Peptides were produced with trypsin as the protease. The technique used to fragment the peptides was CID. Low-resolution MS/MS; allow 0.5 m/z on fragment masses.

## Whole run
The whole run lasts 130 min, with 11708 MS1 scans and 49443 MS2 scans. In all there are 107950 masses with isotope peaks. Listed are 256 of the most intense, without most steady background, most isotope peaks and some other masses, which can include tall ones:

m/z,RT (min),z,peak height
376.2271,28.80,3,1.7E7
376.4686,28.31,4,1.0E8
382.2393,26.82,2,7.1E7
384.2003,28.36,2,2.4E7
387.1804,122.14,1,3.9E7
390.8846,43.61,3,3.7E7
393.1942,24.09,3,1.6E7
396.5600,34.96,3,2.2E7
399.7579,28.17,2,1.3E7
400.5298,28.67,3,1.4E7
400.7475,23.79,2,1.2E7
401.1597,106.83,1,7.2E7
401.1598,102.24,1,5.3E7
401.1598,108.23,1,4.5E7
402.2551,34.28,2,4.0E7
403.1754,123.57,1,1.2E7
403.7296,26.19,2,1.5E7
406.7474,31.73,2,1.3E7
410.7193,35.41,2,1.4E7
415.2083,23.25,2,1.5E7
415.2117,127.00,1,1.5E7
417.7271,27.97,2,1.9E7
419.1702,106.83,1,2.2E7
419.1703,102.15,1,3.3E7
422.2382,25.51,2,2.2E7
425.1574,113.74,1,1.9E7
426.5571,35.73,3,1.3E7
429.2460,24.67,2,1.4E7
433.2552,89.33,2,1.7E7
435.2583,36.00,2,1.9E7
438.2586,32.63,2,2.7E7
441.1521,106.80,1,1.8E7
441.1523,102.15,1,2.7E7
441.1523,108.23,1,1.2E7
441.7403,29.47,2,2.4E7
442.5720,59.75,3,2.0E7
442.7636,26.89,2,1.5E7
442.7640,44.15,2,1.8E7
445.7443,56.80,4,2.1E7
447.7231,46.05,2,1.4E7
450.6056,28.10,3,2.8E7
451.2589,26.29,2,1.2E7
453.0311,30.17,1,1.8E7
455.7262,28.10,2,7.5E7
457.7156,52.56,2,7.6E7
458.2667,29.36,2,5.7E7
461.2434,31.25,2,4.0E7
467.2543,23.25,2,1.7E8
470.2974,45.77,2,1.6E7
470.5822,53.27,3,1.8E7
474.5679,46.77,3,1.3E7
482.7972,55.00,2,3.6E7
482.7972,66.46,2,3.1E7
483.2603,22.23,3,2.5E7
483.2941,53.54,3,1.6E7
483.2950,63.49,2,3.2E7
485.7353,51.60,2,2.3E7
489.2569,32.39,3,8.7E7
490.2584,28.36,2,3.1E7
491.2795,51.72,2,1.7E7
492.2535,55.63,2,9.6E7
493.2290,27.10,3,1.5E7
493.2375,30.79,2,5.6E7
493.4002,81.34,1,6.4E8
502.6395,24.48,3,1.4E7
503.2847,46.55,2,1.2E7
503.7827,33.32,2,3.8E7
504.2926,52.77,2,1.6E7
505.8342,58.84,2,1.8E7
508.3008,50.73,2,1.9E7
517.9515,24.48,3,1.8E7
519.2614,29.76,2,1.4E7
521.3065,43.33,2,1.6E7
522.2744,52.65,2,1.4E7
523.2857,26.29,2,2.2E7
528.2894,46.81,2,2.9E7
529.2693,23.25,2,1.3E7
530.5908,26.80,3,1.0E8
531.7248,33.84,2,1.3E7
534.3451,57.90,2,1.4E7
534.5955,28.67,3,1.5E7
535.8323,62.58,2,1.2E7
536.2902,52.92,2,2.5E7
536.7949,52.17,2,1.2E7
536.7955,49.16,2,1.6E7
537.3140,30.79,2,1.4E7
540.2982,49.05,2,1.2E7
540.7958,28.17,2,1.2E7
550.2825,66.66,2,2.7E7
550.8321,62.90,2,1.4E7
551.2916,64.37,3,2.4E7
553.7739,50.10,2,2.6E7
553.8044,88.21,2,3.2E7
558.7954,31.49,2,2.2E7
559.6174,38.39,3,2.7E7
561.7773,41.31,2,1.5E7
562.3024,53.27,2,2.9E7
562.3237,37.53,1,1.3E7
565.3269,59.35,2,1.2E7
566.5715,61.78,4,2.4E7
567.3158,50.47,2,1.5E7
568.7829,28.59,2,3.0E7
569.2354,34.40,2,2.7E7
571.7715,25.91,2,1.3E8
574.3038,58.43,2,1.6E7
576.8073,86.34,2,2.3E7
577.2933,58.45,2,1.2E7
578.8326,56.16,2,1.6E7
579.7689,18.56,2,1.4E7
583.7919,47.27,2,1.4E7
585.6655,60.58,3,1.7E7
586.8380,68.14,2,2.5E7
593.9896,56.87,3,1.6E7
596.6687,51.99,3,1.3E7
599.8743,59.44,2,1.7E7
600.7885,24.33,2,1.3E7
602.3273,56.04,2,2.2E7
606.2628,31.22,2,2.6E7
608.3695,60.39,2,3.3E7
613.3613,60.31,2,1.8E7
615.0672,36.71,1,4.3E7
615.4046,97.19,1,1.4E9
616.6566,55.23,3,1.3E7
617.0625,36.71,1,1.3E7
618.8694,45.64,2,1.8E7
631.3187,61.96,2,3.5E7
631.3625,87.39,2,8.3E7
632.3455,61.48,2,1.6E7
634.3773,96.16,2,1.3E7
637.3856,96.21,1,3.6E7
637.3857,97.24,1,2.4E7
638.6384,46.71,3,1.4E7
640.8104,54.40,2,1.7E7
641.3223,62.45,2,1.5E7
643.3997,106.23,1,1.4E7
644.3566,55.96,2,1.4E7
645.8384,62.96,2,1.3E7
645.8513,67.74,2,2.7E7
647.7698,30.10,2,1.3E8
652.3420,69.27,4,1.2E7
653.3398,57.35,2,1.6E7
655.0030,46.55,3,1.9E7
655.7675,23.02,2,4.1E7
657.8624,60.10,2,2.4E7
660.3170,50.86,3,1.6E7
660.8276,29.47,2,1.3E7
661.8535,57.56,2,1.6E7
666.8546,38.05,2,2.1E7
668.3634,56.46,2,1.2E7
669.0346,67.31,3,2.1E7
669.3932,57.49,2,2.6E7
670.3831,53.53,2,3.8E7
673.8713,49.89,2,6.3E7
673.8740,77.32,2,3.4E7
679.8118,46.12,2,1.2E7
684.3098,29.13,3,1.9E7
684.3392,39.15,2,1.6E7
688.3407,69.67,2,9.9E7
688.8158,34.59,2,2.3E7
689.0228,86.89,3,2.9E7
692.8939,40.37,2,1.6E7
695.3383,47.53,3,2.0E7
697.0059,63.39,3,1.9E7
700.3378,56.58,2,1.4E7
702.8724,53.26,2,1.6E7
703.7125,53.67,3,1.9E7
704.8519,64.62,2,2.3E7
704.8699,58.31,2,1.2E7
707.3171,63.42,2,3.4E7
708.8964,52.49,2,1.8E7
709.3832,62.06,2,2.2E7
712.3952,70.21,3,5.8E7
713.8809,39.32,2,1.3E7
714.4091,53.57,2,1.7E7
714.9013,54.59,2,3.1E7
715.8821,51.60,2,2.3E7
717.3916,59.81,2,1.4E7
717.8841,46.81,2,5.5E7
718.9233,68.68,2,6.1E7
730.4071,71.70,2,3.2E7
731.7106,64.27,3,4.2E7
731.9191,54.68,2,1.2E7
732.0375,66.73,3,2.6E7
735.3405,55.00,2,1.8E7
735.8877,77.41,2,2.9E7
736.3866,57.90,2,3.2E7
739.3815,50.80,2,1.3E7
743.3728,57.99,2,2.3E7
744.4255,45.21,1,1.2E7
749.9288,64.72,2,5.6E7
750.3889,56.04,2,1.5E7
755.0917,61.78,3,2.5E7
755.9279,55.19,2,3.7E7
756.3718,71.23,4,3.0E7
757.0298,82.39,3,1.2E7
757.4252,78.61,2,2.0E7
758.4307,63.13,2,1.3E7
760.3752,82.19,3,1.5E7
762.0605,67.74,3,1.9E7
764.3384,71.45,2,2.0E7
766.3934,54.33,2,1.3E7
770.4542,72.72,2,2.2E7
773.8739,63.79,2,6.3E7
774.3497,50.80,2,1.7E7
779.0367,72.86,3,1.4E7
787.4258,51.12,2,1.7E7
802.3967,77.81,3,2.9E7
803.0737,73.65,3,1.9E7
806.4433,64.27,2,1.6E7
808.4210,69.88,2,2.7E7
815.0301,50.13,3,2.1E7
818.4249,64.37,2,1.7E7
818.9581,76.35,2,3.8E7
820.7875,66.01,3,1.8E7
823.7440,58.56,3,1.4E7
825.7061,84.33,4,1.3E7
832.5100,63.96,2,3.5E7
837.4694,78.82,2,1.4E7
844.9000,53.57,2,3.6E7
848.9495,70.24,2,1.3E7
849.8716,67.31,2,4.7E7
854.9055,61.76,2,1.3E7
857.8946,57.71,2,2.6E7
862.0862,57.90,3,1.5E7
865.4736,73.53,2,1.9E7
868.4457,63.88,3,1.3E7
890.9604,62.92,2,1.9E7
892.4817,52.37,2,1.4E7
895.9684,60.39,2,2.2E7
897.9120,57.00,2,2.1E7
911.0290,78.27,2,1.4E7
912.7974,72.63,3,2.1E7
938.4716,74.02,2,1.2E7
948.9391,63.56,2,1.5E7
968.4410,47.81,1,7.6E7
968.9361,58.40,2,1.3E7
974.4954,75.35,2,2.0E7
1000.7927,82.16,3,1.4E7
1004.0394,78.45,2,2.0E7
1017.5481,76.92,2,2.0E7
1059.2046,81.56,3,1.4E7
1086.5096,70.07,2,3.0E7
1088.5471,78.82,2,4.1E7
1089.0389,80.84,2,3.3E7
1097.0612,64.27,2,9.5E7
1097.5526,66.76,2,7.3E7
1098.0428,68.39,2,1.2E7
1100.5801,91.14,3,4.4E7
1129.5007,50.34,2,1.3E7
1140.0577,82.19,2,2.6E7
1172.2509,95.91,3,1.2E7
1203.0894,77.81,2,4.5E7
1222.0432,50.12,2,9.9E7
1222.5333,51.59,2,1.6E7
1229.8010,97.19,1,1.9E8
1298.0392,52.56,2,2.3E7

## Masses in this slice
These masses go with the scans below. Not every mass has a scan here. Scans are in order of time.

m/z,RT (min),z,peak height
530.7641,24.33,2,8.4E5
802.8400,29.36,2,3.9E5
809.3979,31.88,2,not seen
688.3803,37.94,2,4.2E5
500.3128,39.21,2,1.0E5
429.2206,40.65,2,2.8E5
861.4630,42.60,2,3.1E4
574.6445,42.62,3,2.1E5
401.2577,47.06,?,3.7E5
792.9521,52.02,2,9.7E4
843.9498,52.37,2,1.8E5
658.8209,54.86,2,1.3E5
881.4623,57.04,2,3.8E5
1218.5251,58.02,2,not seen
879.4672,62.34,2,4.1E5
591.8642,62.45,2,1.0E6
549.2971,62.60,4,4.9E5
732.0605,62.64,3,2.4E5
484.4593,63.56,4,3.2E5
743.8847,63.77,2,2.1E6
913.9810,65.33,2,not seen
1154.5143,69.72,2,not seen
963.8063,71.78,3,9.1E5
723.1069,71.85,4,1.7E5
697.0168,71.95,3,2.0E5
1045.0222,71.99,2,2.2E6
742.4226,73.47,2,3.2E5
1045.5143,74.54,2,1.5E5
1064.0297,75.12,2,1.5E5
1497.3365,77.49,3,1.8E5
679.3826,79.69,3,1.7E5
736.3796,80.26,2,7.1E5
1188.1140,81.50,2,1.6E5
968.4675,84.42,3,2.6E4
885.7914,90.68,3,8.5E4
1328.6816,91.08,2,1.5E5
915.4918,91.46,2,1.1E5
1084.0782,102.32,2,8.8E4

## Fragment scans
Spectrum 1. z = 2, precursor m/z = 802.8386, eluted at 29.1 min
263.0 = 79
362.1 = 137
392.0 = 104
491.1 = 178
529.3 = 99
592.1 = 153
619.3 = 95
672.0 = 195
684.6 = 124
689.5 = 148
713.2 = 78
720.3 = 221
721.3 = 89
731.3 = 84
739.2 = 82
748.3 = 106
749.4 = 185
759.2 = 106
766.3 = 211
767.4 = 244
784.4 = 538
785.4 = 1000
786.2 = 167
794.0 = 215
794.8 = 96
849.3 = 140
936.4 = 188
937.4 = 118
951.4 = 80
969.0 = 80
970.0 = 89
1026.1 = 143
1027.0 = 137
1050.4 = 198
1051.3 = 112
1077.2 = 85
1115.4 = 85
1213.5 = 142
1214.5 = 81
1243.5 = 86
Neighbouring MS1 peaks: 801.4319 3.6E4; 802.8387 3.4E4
Proposed sequence: DFEYNSETQESQK
How sure: 99%
Identified fragments:
362.1,y3
491.1,y4
619.3,y5
720.3,y6
849.3,y7
936.4,y8
1050.4,y9
1213.5,y10
263.0,b2
392.0,b3
1243.5,b10
739.2,b6-NH3
794.0,precursor-H2O++
721.3,y6 iso1
937.4,y8 iso1
1051.3,y9 iso1
1214.5,y10 iso1

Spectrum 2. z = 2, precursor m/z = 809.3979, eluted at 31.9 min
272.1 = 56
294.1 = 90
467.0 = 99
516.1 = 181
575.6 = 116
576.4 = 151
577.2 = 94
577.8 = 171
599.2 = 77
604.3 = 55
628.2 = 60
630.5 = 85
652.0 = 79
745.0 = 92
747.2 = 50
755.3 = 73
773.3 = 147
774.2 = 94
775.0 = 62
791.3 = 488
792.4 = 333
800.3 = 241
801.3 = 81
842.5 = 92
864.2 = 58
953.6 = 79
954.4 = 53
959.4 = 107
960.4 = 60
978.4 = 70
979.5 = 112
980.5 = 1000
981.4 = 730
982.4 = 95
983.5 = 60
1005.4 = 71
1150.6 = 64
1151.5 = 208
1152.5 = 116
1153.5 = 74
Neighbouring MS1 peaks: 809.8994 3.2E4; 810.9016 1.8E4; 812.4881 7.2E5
Proposed sequence: EGEGFDRPNEGAIVK
How sure: 90%
Identified fragments:
652.0,y12++
745.0,y14++
791.3,b7
630.5,b12++
599.2,y6-NH3
773.3,b7-H2O
800.3,precursor-H2O++
774.2,b7-H2O iso1

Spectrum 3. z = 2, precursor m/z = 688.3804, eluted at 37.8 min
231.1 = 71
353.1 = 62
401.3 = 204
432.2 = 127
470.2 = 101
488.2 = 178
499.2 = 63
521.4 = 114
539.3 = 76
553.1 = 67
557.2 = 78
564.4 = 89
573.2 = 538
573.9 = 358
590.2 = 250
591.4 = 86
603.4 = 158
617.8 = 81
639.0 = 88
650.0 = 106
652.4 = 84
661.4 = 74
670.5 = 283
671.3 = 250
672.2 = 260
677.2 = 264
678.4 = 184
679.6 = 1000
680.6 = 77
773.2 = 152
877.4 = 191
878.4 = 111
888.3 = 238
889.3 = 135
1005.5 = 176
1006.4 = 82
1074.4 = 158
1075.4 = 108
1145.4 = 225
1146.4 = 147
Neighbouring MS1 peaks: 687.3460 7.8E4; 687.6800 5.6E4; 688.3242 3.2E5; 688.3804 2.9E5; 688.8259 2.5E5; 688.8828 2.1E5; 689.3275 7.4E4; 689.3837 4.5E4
Proposed sequence: VATVQSLSGTGSLR
How sure: 99%
Identified fragments:
432.2,y4
590.2,y6
677.2,y7
877.4,y9
1005.5,y10
553.1,y11++
603.4,y12++
639.0,y13++
499.2,b5
573.2,y6-NH3
773.2,y8-NH3
353.1,b4-H2O
679.6,precursor-H2O++
591.4,y6 iso1
878.4,y9 iso1
1006.4,y10 iso1

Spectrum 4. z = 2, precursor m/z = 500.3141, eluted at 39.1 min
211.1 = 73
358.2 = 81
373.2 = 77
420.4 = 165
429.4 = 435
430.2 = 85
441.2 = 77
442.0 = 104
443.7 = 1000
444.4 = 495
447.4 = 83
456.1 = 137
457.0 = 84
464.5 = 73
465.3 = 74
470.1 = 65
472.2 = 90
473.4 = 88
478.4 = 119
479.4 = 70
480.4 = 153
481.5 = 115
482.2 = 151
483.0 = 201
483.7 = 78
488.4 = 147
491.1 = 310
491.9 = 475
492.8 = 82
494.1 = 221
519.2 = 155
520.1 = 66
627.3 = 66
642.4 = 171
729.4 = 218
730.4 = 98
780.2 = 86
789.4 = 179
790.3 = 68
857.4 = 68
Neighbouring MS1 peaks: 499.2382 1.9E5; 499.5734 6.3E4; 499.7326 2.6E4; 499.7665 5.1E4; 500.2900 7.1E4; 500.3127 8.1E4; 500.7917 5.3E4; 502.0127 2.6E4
Proposed sequence: AAQSGIVLLK
How sure: 99%
Identified fragments:
373.2,y3
472.2,y4
642.4,y6
729.4,y7
857.4,y8
429.4,y8++
358.2,b4
627.3,b7
491.1,precursor-H2O++
730.4,y7 iso1

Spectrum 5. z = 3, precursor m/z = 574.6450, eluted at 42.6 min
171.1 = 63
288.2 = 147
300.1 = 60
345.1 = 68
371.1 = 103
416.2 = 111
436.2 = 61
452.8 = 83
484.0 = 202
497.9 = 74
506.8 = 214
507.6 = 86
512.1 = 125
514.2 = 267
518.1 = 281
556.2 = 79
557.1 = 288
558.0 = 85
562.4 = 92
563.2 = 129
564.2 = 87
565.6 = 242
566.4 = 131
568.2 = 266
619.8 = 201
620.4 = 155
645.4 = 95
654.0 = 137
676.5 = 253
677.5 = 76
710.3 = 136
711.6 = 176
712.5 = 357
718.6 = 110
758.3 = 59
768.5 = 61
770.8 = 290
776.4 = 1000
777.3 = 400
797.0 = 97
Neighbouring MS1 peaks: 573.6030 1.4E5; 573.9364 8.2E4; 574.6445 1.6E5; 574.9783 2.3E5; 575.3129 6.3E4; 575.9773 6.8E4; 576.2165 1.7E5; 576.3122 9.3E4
Proposed sequence: AVEAIDEQRPIPDIR
How sure: 99%
Identified fragments:
288.2,y2
710.3,y6
562.4,y9++
619.8,y10++
676.5,y11++
776.4,y13++
518.1,y13+++
171.1,b2
300.1,b3
371.1,b4
484.0,b5
506.8,b9++

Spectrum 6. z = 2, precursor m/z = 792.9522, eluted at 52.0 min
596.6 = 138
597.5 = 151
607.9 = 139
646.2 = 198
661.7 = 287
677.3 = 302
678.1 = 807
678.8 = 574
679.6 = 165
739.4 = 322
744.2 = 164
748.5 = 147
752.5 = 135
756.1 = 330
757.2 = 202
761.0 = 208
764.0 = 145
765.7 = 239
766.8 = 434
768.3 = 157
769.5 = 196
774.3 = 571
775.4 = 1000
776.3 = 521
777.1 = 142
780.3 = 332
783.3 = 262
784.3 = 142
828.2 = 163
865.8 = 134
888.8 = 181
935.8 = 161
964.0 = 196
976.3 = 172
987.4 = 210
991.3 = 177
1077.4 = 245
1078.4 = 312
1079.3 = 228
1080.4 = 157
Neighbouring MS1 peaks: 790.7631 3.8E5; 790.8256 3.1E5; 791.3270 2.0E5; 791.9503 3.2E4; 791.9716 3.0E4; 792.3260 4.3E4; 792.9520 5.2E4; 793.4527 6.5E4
Proposed sequence: LPVVVTSNETSLVAR
How sure: 90%
Identified fragments:
646.2,y6
775.4,y7
976.3,y9
1077.4,y10
776.3,y7 iso1

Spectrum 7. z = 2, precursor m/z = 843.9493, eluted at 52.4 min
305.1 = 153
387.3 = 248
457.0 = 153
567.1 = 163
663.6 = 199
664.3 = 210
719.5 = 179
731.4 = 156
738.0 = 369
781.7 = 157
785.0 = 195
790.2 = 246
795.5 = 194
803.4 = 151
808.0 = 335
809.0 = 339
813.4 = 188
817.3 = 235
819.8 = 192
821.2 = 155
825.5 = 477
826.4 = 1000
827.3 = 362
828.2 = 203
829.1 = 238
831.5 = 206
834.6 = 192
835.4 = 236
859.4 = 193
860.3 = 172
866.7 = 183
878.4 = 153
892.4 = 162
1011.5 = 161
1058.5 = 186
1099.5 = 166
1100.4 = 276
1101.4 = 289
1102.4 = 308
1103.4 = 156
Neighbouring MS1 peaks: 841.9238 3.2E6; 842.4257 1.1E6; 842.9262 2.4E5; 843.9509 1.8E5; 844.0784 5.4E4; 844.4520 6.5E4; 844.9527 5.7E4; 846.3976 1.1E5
Proposed sequence: NVLEENEGATLIVSAK
How sure: 90%
Identified fragments:
305.1,y3
731.4,y7
859.4,y9
1102.4,y11
567.1,b5-H2O
1103.4,y11 iso1

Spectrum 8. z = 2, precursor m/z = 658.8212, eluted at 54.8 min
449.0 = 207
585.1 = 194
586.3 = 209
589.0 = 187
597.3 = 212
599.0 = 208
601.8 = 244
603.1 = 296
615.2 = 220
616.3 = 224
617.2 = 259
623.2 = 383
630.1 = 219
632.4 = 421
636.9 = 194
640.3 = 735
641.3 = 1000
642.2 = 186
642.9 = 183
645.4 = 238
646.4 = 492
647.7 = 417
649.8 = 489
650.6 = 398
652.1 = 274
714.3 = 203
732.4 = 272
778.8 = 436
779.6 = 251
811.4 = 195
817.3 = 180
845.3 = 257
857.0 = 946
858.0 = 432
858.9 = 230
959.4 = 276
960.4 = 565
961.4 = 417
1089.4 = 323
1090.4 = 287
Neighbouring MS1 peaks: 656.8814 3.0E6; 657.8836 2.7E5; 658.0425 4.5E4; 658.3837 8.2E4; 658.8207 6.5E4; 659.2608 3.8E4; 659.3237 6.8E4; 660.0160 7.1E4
Proposed sequence: NIDELEAELDR
How sure: 99%
Identified fragments:
603.1,y5
732.4,y6
845.3,y7
1089.4,y9
601.8,y10++
585.1,b5
714.3,b6
649.8,precursor-H2O++
650.6,precursor-NH3++

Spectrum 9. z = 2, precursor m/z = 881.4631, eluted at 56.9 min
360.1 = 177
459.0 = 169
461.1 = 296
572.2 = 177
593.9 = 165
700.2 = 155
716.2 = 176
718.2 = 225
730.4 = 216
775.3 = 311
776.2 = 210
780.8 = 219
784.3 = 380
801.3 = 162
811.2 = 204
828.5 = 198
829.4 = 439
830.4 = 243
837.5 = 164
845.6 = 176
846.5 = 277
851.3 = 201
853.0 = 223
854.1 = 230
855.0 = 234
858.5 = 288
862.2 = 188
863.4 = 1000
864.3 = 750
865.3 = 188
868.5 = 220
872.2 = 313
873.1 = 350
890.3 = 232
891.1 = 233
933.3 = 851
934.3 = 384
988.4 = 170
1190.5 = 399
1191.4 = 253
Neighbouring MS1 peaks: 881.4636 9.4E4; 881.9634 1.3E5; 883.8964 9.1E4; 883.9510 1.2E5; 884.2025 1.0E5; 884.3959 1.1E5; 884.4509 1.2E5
Proposed sequence: IDMLVSGIGTGGTVTGAGR
How sure: 90%
Identified fragments:
461.1,y5
718.2,y8
775.3,y9
933.3,y11
1190.5,y14
572.2,b5
716.2,b7
829.4,b8
700.2,y8-H2O
801.3,a8
360.1,b3 or y4
872.2,precursor-H2O++
830.4,b8 iso1
934.3,y11 iso1
1191.4,y14 iso1

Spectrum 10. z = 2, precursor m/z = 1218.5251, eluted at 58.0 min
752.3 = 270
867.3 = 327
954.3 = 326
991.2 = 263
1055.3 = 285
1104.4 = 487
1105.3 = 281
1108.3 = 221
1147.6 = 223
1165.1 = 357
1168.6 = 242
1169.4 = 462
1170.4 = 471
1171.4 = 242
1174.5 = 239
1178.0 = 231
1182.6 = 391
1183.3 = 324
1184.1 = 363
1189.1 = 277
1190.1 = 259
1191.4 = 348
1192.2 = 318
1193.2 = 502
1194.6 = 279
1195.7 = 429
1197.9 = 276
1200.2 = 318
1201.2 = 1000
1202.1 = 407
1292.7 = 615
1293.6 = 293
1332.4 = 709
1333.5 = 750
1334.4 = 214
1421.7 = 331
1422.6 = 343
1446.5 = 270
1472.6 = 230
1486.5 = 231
Proposed sequence: SAEMVTDEGAIYNTSN(deam)GGYNWR
How sure: 85%
Other contenders: something else - 15%
Identified fragments:
752.3,y6
867.3,y7
954.3,y8
1055.3,y9
1169.4,y10
1332.4,y11
991.2,b10
1104.4,b11
1105.3,b11 iso1

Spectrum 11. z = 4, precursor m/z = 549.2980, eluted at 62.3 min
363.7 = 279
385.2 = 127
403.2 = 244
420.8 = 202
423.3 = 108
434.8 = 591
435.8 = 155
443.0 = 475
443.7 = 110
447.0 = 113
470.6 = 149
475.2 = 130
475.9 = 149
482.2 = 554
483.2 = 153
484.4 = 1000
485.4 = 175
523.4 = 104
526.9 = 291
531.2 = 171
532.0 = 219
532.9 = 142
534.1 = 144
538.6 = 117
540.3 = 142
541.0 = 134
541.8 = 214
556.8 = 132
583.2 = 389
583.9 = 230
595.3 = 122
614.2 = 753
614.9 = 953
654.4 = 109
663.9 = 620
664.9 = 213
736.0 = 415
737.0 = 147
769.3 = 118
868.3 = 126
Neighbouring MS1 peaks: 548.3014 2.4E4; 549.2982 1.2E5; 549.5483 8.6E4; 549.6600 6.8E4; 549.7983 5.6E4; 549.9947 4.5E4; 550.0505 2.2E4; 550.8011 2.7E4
Proposed sequence: WRPLTDVVDGYSPTLPHLK
How sure: 90%
Identified fragments:
556.8,y10++
614.2,y11++
663.9,y12++
443.0,y12+++
654.4,b5
769.3,b6
385.2,b6++
868.3,b7
434.8,b7++
484.4,b8++
541.8,b9++

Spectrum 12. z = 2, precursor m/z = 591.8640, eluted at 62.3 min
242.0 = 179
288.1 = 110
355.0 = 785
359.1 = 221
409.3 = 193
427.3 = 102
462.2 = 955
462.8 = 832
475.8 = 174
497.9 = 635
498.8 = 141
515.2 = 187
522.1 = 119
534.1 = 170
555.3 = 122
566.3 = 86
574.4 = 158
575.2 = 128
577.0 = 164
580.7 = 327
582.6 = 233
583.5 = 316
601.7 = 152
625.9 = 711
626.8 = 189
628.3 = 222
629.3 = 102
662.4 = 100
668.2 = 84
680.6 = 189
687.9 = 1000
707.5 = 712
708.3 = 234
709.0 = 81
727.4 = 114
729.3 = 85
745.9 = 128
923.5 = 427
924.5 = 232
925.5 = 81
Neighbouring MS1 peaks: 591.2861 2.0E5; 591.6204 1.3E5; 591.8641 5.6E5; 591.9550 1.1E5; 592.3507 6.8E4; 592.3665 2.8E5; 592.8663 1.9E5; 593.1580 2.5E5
Proposed sequence: STAPVVLNLLR
How sure: 99%
Identified fragments:
288.1,y2
515.2,y4
628.3,y5
727.4,y6
923.5,y8
462.2,y8++
497.9,y9++
555.3,b6
668.2,b7
242.0,b3-H2O
582.6,precursor-H2O++
629.3,y5 iso1
924.5,y8 iso1

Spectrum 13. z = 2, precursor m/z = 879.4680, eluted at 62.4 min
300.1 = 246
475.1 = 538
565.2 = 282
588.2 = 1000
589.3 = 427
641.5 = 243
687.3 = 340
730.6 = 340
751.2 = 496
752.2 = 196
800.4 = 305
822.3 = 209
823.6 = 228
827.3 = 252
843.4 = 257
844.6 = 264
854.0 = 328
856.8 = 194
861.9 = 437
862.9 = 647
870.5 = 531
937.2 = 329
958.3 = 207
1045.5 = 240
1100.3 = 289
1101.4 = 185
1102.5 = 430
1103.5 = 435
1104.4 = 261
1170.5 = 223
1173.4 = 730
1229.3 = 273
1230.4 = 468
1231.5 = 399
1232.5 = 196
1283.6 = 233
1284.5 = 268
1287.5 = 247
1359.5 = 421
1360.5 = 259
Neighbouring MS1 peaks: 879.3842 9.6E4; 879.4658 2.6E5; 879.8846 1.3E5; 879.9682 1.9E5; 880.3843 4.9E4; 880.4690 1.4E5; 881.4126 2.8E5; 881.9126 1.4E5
Proposed sequence: IWVEQGNMLVIQAEK
How sure: 99%
Identified fragments:
475.1,y4
588.2,y5
687.3,y6
800.4,y7
1045.5,y9
1102.5,y10
1230.4,y11
1359.5,y12
300.1,b2
827.3,b7
958.3,b8
1170.5,b10
1283.6,b11
870.5,precursor-H2O++
589.3,y5 iso1
1231.5,y11 iso1
1360.5,y12 iso1

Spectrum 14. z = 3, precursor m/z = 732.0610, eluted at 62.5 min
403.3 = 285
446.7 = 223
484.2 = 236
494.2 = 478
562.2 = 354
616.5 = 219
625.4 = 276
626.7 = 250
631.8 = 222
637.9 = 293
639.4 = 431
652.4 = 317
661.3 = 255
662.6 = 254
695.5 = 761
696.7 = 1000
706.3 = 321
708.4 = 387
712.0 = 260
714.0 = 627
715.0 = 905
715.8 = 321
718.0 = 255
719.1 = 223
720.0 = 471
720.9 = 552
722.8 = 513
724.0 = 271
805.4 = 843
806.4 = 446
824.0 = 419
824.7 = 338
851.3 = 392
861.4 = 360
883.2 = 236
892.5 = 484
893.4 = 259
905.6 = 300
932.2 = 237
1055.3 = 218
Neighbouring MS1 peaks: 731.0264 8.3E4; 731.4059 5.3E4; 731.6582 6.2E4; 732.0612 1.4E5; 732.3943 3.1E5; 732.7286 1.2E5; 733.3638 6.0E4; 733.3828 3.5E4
Proposed sequence: WRPLTDVVDGYSPTLPHLK
How sure: 90%
Identified fragments:
494.2,y4
708.4,y6
805.4,y7
403.3,y7++
892.5,y8
446.7,y8++
1055.3,y9
484.2,b8++
695.5,b12++
851.3,b15++ or b7-NH3
806.4,y7 iso1
893.4,y8 iso1

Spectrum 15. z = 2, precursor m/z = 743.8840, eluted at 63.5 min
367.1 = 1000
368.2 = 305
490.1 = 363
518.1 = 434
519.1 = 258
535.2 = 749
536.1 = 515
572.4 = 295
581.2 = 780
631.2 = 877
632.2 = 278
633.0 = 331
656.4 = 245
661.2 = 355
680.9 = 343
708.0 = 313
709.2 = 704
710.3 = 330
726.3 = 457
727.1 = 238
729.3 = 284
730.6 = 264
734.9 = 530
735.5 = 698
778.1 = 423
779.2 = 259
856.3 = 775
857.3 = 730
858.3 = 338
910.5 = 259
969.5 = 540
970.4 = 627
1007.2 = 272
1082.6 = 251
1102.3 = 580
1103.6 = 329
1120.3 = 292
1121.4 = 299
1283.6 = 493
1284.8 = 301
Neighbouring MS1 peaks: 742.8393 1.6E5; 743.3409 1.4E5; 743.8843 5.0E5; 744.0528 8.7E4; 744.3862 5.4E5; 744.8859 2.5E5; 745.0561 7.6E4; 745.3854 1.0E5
Proposed sequence: AGM(ox)ELLFQTIYGK
How sure: 99%
Identified fragments:
367.1,y3
581.2,y5
709.2,y6
856.3,y7
969.5,y8
1082.6,y9
518.1,b5
631.2,b6
778.1,b7
1007.2,b9
1120.3,b10
1283.6,b11
490.1,a5
734.9,precursor-H2O++
368.2,y3 iso1
632.2,b6 iso1
710.3,y6 iso1
779.2,b7 iso1

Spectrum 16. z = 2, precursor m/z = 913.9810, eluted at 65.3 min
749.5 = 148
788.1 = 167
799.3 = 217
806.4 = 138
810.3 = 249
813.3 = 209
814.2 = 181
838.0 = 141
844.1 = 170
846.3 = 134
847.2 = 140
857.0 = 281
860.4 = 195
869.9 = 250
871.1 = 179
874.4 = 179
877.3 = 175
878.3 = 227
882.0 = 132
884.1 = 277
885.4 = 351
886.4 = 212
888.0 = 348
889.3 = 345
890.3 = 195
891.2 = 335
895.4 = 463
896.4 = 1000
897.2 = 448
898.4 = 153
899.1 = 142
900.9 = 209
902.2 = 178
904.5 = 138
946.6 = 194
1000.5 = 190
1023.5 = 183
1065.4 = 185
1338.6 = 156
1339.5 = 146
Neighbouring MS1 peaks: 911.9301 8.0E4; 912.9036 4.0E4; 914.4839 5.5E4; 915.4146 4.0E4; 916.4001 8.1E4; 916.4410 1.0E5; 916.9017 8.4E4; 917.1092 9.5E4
Proposed sequence: DPYITTLNVSQAYTLK
How sure: 90%
Identified fragments:
810.3,y7
1023.5,y9
1338.6,y12
1000.5,b9-NH3
1339.5,y12 iso1

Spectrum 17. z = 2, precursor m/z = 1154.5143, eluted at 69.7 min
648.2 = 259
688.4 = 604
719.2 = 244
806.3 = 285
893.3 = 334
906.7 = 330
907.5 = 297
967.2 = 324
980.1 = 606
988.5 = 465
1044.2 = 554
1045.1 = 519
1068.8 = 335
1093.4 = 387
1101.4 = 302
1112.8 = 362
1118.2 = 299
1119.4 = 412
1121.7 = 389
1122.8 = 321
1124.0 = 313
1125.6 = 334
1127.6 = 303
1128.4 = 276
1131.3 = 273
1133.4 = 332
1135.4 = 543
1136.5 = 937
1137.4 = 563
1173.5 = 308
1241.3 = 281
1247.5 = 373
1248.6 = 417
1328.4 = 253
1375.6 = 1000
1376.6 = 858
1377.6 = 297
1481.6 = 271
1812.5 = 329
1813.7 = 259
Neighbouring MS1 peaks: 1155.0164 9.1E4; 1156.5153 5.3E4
Proposed sequence: ATC(cam)YPSFMEQLSSSASAVESR
How sure: 99%
Identified fragments:
648.2,y6
719.2,y7
806.3,y8
893.3,y9
980.1,y10
1093.4,y11
1481.6,y14
1812.5,y17
906.7,y17++
988.5,y18++
1328.4,b11

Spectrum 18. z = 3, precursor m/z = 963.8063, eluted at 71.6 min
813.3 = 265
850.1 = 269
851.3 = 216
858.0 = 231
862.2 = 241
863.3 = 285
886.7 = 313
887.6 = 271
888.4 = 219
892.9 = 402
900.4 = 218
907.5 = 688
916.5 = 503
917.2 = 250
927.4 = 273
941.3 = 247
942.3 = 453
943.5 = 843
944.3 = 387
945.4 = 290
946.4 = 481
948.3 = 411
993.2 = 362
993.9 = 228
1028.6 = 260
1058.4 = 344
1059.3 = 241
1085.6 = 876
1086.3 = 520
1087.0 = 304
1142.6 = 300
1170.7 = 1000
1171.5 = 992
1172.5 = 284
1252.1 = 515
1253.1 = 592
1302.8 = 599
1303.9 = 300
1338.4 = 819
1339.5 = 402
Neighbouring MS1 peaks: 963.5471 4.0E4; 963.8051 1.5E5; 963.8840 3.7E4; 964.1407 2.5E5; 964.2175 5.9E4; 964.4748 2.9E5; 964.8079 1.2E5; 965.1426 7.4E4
Proposed sequence: TLATYGINAVC(cam)THLGC(cam)VVPWNTAENK
How sure: 90%
Identified fragments:
862.2,y7
1058.4,y9
813.3,y14++
863.3,y15++
943.5,y16++
993.2,y17++
1028.6,y18++
1085.6,y19++
1170.7,y21++
1252.1,y22++
1302.8,y23++
1338.4,y24++
916.5,b17++
858.0,b16-H2O++
1059.3,y9 iso1

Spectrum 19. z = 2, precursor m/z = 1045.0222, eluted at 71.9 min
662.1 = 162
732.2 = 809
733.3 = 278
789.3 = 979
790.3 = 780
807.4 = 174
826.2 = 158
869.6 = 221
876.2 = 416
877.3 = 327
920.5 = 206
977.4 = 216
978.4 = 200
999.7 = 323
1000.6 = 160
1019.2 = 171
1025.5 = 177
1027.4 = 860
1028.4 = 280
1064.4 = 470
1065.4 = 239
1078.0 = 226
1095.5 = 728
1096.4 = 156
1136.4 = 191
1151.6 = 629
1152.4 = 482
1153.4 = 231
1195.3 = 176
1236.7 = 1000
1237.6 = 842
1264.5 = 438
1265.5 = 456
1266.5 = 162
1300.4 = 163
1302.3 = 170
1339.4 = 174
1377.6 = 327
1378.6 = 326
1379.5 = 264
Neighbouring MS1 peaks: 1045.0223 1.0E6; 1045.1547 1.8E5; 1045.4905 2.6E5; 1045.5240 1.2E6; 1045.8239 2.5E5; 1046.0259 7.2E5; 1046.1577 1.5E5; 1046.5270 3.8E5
Proposed sequence: TSYGFGVLLSSTSGPAFNAGR
How sure: 90%
Identified fragments:
732.2,y7
789.3,y8
876.2,y9
977.4,y10
1064.4,y11
1151.6,y12
1264.5,y13
1377.6,y14
869.6,y18++
1025.5,b10
1300.4,b13
807.4,b8-H2O
920.5,b9-H2O
733.3,y7 iso1
1065.4,y11 iso1
1152.4,y12 iso1
1378.6,y14 iso1

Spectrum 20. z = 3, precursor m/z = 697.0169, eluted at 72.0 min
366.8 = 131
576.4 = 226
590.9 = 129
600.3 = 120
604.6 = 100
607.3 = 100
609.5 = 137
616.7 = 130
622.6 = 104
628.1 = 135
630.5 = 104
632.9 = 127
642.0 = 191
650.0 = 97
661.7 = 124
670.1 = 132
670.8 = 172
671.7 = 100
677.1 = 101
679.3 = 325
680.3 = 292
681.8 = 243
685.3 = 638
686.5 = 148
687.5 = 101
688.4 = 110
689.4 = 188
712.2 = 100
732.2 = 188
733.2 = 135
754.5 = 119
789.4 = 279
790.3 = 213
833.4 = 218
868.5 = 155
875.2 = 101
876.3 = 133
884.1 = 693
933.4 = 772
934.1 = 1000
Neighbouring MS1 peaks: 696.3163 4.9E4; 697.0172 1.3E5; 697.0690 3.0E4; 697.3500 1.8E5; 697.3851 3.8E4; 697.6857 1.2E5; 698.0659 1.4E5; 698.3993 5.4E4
Same neutral mass as scan 19, at another charge and at about the same time. Recurring here: scan 19's y7, y8 and y9.
Proposed sequence: TSYGFGVLLSSTSGPAFNAGR
How sure: 90%
Identified fragments:
732.2,y7
366.8,y7++
789.4,y8
876.3,y9
576.4,y12++
632.9,y13++
689.4,y14++
712.2,b7
607.3,b12++
679.3,b14++
642.0,b13-H2O++
754.5,b16-H2O++

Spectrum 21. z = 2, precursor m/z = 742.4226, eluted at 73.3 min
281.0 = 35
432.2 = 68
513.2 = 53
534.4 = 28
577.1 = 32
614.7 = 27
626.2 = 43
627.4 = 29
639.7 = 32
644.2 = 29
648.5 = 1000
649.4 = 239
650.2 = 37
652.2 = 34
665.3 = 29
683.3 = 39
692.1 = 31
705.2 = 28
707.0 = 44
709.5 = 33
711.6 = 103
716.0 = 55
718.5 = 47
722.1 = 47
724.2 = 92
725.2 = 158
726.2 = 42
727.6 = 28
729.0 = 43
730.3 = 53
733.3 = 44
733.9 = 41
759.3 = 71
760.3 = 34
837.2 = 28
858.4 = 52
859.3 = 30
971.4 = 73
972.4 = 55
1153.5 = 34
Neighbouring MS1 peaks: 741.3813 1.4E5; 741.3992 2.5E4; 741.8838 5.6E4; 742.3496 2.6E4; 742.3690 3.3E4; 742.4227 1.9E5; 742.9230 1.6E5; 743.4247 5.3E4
Proposed sequence: TSPQVIVDVLDLGK
How sure: 95%
Identified fragments:
432.2,y4
644.2,y6
759.3,y7
858.4,y8
971.4,y9
648.5,y12++
513.2,b5
626.2,b6
725.2,b7
733.3,precursor-H2O++
726.2,b7 iso1
760.3,y7 iso1
859.3,y8 iso1
972.4,y9 iso1

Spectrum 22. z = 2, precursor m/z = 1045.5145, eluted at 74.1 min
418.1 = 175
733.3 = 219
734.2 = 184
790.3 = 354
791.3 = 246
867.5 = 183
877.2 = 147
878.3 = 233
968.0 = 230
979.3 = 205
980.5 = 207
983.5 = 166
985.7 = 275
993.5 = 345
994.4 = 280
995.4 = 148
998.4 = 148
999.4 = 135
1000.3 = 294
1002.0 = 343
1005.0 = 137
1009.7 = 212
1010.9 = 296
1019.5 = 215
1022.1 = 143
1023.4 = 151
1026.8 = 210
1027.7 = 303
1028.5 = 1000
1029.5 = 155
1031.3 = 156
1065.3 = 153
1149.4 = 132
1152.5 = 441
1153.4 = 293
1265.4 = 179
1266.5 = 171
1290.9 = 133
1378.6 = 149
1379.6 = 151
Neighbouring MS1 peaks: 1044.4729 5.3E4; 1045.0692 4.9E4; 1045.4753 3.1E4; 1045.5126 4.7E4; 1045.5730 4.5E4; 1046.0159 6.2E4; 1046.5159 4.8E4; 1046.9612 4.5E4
Proposed sequence: TSYGFGVLLSSTSGPAFN(deam)AGR
How sure: 85%
Other contenders: something else - 15%
Identified fragments:
418.1,y4
733.3,y7
790.3,y8
1065.3,y11
1152.5,y12
1265.4,y13
1378.6,y14
1153.4,y12 iso1
1266.5,y13 iso1
1379.6,y14 iso1

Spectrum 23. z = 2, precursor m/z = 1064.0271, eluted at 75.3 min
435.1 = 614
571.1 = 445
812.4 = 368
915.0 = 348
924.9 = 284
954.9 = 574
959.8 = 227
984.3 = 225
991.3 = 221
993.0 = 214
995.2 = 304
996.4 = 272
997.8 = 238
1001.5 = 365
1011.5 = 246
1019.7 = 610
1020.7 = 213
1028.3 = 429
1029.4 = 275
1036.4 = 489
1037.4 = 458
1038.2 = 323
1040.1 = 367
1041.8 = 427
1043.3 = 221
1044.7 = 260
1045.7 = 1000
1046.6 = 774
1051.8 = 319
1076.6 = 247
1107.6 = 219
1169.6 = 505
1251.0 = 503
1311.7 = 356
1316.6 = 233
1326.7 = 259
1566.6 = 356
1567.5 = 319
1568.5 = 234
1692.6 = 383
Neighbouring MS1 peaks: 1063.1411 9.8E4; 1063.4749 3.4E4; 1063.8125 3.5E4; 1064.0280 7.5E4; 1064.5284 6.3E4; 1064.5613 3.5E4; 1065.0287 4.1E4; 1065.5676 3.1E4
Proposed sequence: FNIVSPGADMTIYFPPTEK
How sure: 60%
Other contenders: something else - 40%
Identified fragments:
571.1,y5
1566.6,y14
1567.5,y14 iso1

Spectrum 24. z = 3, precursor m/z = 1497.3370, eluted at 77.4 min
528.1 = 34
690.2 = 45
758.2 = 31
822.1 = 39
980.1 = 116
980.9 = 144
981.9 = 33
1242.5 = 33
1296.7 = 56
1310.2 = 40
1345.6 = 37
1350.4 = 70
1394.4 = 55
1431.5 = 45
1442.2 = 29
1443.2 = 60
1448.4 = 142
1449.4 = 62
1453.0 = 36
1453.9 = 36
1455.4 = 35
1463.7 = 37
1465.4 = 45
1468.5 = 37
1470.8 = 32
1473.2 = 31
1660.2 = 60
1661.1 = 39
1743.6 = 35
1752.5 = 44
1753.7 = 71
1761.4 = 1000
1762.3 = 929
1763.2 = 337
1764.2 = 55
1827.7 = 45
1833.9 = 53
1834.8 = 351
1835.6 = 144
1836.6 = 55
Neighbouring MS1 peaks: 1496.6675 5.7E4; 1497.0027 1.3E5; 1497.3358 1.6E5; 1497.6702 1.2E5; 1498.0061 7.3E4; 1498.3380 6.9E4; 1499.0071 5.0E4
Proposed sequence: GEILQNLAEFQFSC(cam)VMFNAVLENAC(cam)SEMGARMSAMDSSSR as its M+2 isotope
How sure: 30%
Other contenders: PEGEDGDNNVDHADVDSLVVGVDQM(ox)NVQYRPDDFTNWRR - 20%; something else - 50%
The evidence is split between these peptides.
Identified fragments (best match):
1833.9,y17

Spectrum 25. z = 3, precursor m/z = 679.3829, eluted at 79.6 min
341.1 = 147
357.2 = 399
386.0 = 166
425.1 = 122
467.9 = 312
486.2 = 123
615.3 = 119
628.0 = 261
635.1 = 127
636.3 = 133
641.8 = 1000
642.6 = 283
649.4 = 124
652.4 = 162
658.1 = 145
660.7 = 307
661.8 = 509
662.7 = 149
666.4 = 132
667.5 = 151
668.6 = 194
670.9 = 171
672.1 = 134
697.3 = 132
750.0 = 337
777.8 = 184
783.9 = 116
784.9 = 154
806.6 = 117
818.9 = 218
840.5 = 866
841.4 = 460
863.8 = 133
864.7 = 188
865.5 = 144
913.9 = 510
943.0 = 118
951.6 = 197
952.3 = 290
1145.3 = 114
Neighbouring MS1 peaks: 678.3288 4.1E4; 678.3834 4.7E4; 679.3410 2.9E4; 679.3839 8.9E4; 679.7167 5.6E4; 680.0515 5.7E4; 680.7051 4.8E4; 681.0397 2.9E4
Proposed sequence: LPVDLPLFSEIDPKDPLK
How sure: 90%
Identified fragments:
357.2,y3
697.3,y6
467.9,y12+++
750.0,y13++
806.6,y14++
863.8,y15++
913.9,y16++
641.8,y17+++
425.1,b4
840.5,b15++

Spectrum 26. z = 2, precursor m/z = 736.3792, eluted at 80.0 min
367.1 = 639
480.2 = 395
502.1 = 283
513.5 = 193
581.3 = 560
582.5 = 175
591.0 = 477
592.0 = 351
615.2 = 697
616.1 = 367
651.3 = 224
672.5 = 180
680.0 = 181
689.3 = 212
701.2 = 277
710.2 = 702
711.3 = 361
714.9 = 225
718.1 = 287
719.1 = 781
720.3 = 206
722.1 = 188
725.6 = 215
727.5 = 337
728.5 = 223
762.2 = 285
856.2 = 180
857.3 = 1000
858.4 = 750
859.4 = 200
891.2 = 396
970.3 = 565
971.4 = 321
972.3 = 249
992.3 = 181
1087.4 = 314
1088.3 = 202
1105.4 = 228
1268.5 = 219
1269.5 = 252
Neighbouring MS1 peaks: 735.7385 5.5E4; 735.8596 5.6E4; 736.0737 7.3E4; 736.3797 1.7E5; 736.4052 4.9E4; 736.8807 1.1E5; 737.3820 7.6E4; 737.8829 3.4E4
Compared with scan 15, the neutral mass is about 15.01 Da lighter. Shared peaks include scan 15's y3 and y5. Moved by the same mass: that scan's b9 to 992.3, b10 to 1105.4, b11 to 1268.5.
Proposed sequence: AGMELLFQ(deam)TIYGK
How sure: 99%
Identified fragments:
367.1,y3
480.2,y4
581.3,y5
710.2,y6
857.3,y7
970.3,y8
672.5,y11++
701.2,y12++
502.1,b5
615.2,b6
762.2,b7
891.2,b8
992.3,b9
1105.4,b10
1268.5,b11
727.5,precursor-H2O++
616.1,b6 iso1
711.3,y6 iso1
971.4,y8 iso1

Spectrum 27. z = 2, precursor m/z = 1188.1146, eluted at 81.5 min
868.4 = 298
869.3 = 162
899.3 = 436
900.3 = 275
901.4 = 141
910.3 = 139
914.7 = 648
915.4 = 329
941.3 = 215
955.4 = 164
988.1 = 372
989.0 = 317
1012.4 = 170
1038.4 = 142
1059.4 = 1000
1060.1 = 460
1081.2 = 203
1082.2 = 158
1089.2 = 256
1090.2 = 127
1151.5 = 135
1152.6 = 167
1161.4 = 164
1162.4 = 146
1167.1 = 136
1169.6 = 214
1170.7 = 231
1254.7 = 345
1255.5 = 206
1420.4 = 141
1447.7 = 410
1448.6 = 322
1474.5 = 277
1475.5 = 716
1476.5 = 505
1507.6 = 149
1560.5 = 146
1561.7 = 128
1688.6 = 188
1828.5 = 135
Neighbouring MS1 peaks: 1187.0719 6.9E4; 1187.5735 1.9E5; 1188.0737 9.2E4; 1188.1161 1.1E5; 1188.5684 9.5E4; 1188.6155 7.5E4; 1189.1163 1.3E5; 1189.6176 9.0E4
Proposed sequence: ALC(cam)GLTAGAIGAC(cam)FGSPADLALIR
How sure: 90%
Identified fragments:
868.4,y8
955.4,y9
1012.4,y10
1447.7,y14
1560.5,y15
1688.6,y17
1152.6,y23++
1420.4,b15
1507.6,b16
910.3,b10-H2O
1038.4,b12-H2O
869.3,y8 iso1
1448.6,y14 iso1
1561.7,y15 iso1

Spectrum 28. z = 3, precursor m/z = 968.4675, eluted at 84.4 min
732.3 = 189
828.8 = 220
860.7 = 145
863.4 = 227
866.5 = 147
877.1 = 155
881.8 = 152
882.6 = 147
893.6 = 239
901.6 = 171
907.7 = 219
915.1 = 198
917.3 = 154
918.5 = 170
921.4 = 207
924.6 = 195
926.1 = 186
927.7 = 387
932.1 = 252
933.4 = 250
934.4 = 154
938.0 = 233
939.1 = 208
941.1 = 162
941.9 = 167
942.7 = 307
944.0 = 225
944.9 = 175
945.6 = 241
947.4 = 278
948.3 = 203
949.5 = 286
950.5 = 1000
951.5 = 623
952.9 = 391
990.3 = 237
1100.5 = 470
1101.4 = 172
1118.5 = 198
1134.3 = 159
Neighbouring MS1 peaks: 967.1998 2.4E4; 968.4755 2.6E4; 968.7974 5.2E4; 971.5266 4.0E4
Proposed sequence: SQQSVMEASGLEPLLTNLASDPDMDVR
How sure: 60%
Other contenders: something else - 40%
Identified fragments:
732.3,y6
828.8,y15++
893.6,y16++ or b17++
950.5,y17++ or b18++
1100.5,b11-H2O or y10-H2O
1118.5,y10 or b11

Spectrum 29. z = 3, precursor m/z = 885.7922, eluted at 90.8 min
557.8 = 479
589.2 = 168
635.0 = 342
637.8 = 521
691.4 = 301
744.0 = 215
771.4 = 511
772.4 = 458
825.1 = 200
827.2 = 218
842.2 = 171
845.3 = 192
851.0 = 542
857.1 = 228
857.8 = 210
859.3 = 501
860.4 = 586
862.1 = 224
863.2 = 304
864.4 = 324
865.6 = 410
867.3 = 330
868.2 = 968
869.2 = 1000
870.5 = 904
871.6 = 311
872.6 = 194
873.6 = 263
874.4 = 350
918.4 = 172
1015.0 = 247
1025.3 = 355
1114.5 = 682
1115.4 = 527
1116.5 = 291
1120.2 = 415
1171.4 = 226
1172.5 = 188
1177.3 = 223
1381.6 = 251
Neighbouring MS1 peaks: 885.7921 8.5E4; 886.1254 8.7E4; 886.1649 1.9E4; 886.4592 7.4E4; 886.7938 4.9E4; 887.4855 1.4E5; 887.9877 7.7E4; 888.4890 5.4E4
Proposed sequence: VPVLFITGDNDPLC(cam)PVDTLAELEK
How sure: 90%
Identified fragments:
589.2,y5
918.4,y8
1114.5,y10
557.8,y10++
637.8,y11++
857.8,y15++
1171.4,b11
635.0,b12++
1381.6,b13
691.4,b13++
771.4,b14++
869.2,b16++
1025.3,b19-H2O++
1115.4,y10 iso1
1172.5,b11 iso1

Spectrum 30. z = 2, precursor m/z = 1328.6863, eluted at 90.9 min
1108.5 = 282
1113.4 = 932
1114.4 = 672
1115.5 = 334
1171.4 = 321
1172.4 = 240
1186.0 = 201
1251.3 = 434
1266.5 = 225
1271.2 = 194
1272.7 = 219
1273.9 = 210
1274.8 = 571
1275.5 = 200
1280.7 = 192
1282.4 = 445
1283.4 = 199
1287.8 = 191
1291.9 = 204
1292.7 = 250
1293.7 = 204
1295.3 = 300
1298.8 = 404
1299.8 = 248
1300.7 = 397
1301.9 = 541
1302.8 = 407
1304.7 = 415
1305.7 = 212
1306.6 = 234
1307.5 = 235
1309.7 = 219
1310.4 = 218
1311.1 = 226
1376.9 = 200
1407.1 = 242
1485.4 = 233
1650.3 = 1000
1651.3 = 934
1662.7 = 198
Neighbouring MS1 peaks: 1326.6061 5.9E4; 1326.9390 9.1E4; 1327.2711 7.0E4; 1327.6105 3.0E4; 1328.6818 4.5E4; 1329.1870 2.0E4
Proposed sequence: VPVLFITGDNDPLC(cam)PVDTLAELEK as its M+1 isotope
How sure: 60%
Other contenders: SRASTSEAPMPGLLRRPTVGSDSQR - 10%; something else - 30%
The evidence is split between these peptides.
Identified fragments (best match):
1171.4,b11
1172.4,b11 iso1

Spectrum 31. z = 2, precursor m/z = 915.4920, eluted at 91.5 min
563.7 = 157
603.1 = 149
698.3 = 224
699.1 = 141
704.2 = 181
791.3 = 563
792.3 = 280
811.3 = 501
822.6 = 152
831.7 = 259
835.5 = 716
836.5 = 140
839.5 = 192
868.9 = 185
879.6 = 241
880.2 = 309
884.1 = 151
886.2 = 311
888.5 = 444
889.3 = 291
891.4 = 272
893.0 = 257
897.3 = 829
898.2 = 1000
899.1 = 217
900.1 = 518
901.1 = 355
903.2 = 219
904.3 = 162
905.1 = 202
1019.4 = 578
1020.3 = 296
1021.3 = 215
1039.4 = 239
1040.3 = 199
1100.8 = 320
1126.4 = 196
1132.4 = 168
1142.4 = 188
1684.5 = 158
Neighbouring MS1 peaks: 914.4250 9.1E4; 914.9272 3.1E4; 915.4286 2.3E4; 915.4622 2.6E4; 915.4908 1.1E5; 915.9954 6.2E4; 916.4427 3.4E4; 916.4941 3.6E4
Proposed sequence: GIDLDALLDLSTDELVK
How sure: 90%
Identified fragments:
603.1,y5
704.2,y6
791.3,y7
904.3,y8
1019.4,y9
1132.4,y10
698.3,b7
811.3,b8
1039.4,b10
1126.4,b11
792.3,y7 iso1
1020.3,y9 iso1
1040.3,b10 iso1

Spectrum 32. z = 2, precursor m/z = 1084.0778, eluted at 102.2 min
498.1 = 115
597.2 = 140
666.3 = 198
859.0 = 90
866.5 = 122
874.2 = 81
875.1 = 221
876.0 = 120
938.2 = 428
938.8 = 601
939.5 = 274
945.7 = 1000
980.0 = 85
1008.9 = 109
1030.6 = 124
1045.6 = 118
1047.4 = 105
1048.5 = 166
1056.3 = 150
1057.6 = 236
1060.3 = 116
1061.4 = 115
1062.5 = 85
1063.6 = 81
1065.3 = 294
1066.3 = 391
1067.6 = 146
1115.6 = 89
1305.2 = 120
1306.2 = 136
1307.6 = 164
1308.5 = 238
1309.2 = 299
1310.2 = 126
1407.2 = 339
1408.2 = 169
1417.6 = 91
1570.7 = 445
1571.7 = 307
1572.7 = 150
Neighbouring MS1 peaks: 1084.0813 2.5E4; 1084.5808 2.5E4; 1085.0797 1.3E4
Proposed sequence: VVDALVPLSEMFQYVSTLR
How sure: 60%
Other contenders: something else - 40%
Identified fragments:
866.5,y7
1570.7,y13
498.1,b5
597.2,b6
666.3,a7
1571.7,y13 iso1

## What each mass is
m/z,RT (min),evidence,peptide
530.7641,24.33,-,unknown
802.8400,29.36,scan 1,DFEYNSETQESQK
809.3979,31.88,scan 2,EGEGFDRPNEGAIVK
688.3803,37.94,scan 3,VATVQSLSGTGSLR
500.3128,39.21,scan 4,AAQSGIVLLK
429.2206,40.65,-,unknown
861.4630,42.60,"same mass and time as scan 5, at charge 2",AVEAIDEQRPIPDIR
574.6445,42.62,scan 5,AVEAIDEQRPIPDIR
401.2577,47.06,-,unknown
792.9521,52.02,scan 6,LPVVVTSNETSLVAR
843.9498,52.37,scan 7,NVLEENEGATLIVSAK
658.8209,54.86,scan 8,NIDELEAELDR
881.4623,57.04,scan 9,IDMLVSGIGTGGTVTGAGR
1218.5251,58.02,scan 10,SAEMVTDEGAIYNTSN(deam)GGYNWR
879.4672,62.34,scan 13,IWVEQGNMLVIQAEK
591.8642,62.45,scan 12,STAPVVLNLLR
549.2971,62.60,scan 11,WRPLTDVVDGYSPTLPHLK
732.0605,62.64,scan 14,WRPLTDVVDGYSPTLPHLK
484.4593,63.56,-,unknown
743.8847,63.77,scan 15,AGM(ox)ELLFQTIYGK
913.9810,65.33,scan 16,DPYITTLNVSQAYTLK
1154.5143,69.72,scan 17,ATC(cam)YPSFMEQLSSSASAVESR
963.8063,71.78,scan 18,TLATYGINAVC(cam)THLGC(cam)VVPWNTAENK
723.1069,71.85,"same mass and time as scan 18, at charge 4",TLATYGINAVC(cam)THLGC(cam)VVPWNTAENK
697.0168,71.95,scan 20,TSYGFGVLLSSTSGPAFNAGR
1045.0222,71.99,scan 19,TSYGFGVLLSSTSGPAFNAGR
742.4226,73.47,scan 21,TSPQVIVDVLDLGK
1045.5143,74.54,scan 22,TSYGFGVLLSSTSGPAFN(deam)AGR
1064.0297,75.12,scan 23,FNIVSPGADMTIYFPPTEK (uncertain)
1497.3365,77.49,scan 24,GEILQNLAEFQFSC(cam)VMFNAVLENAC(cam)SEMGARMSAMDSSSR as its M+2 isotope (only a guess)
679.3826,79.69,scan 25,LPVDLPLFSEIDPKDPLK
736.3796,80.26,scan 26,AGMELLFQ(deam)TIYGK
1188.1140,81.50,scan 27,ALC(cam)GLTAGAIGAC(cam)FGSPADLALIR
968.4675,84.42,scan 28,SQQSVMEASGLEPLLTNLASDPDMDVR (uncertain)
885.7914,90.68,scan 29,VPVLFITGDNDPLC(cam)PVDTLAELEK
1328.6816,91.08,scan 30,VPVLFITGDNDPLC(cam)PVDTLAELEK as its M+1 isotope (uncertain)
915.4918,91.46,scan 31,GIDLDALLDLSTDELVK
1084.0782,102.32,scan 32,VVDALVPLSEMFQYVSTLR (uncertain)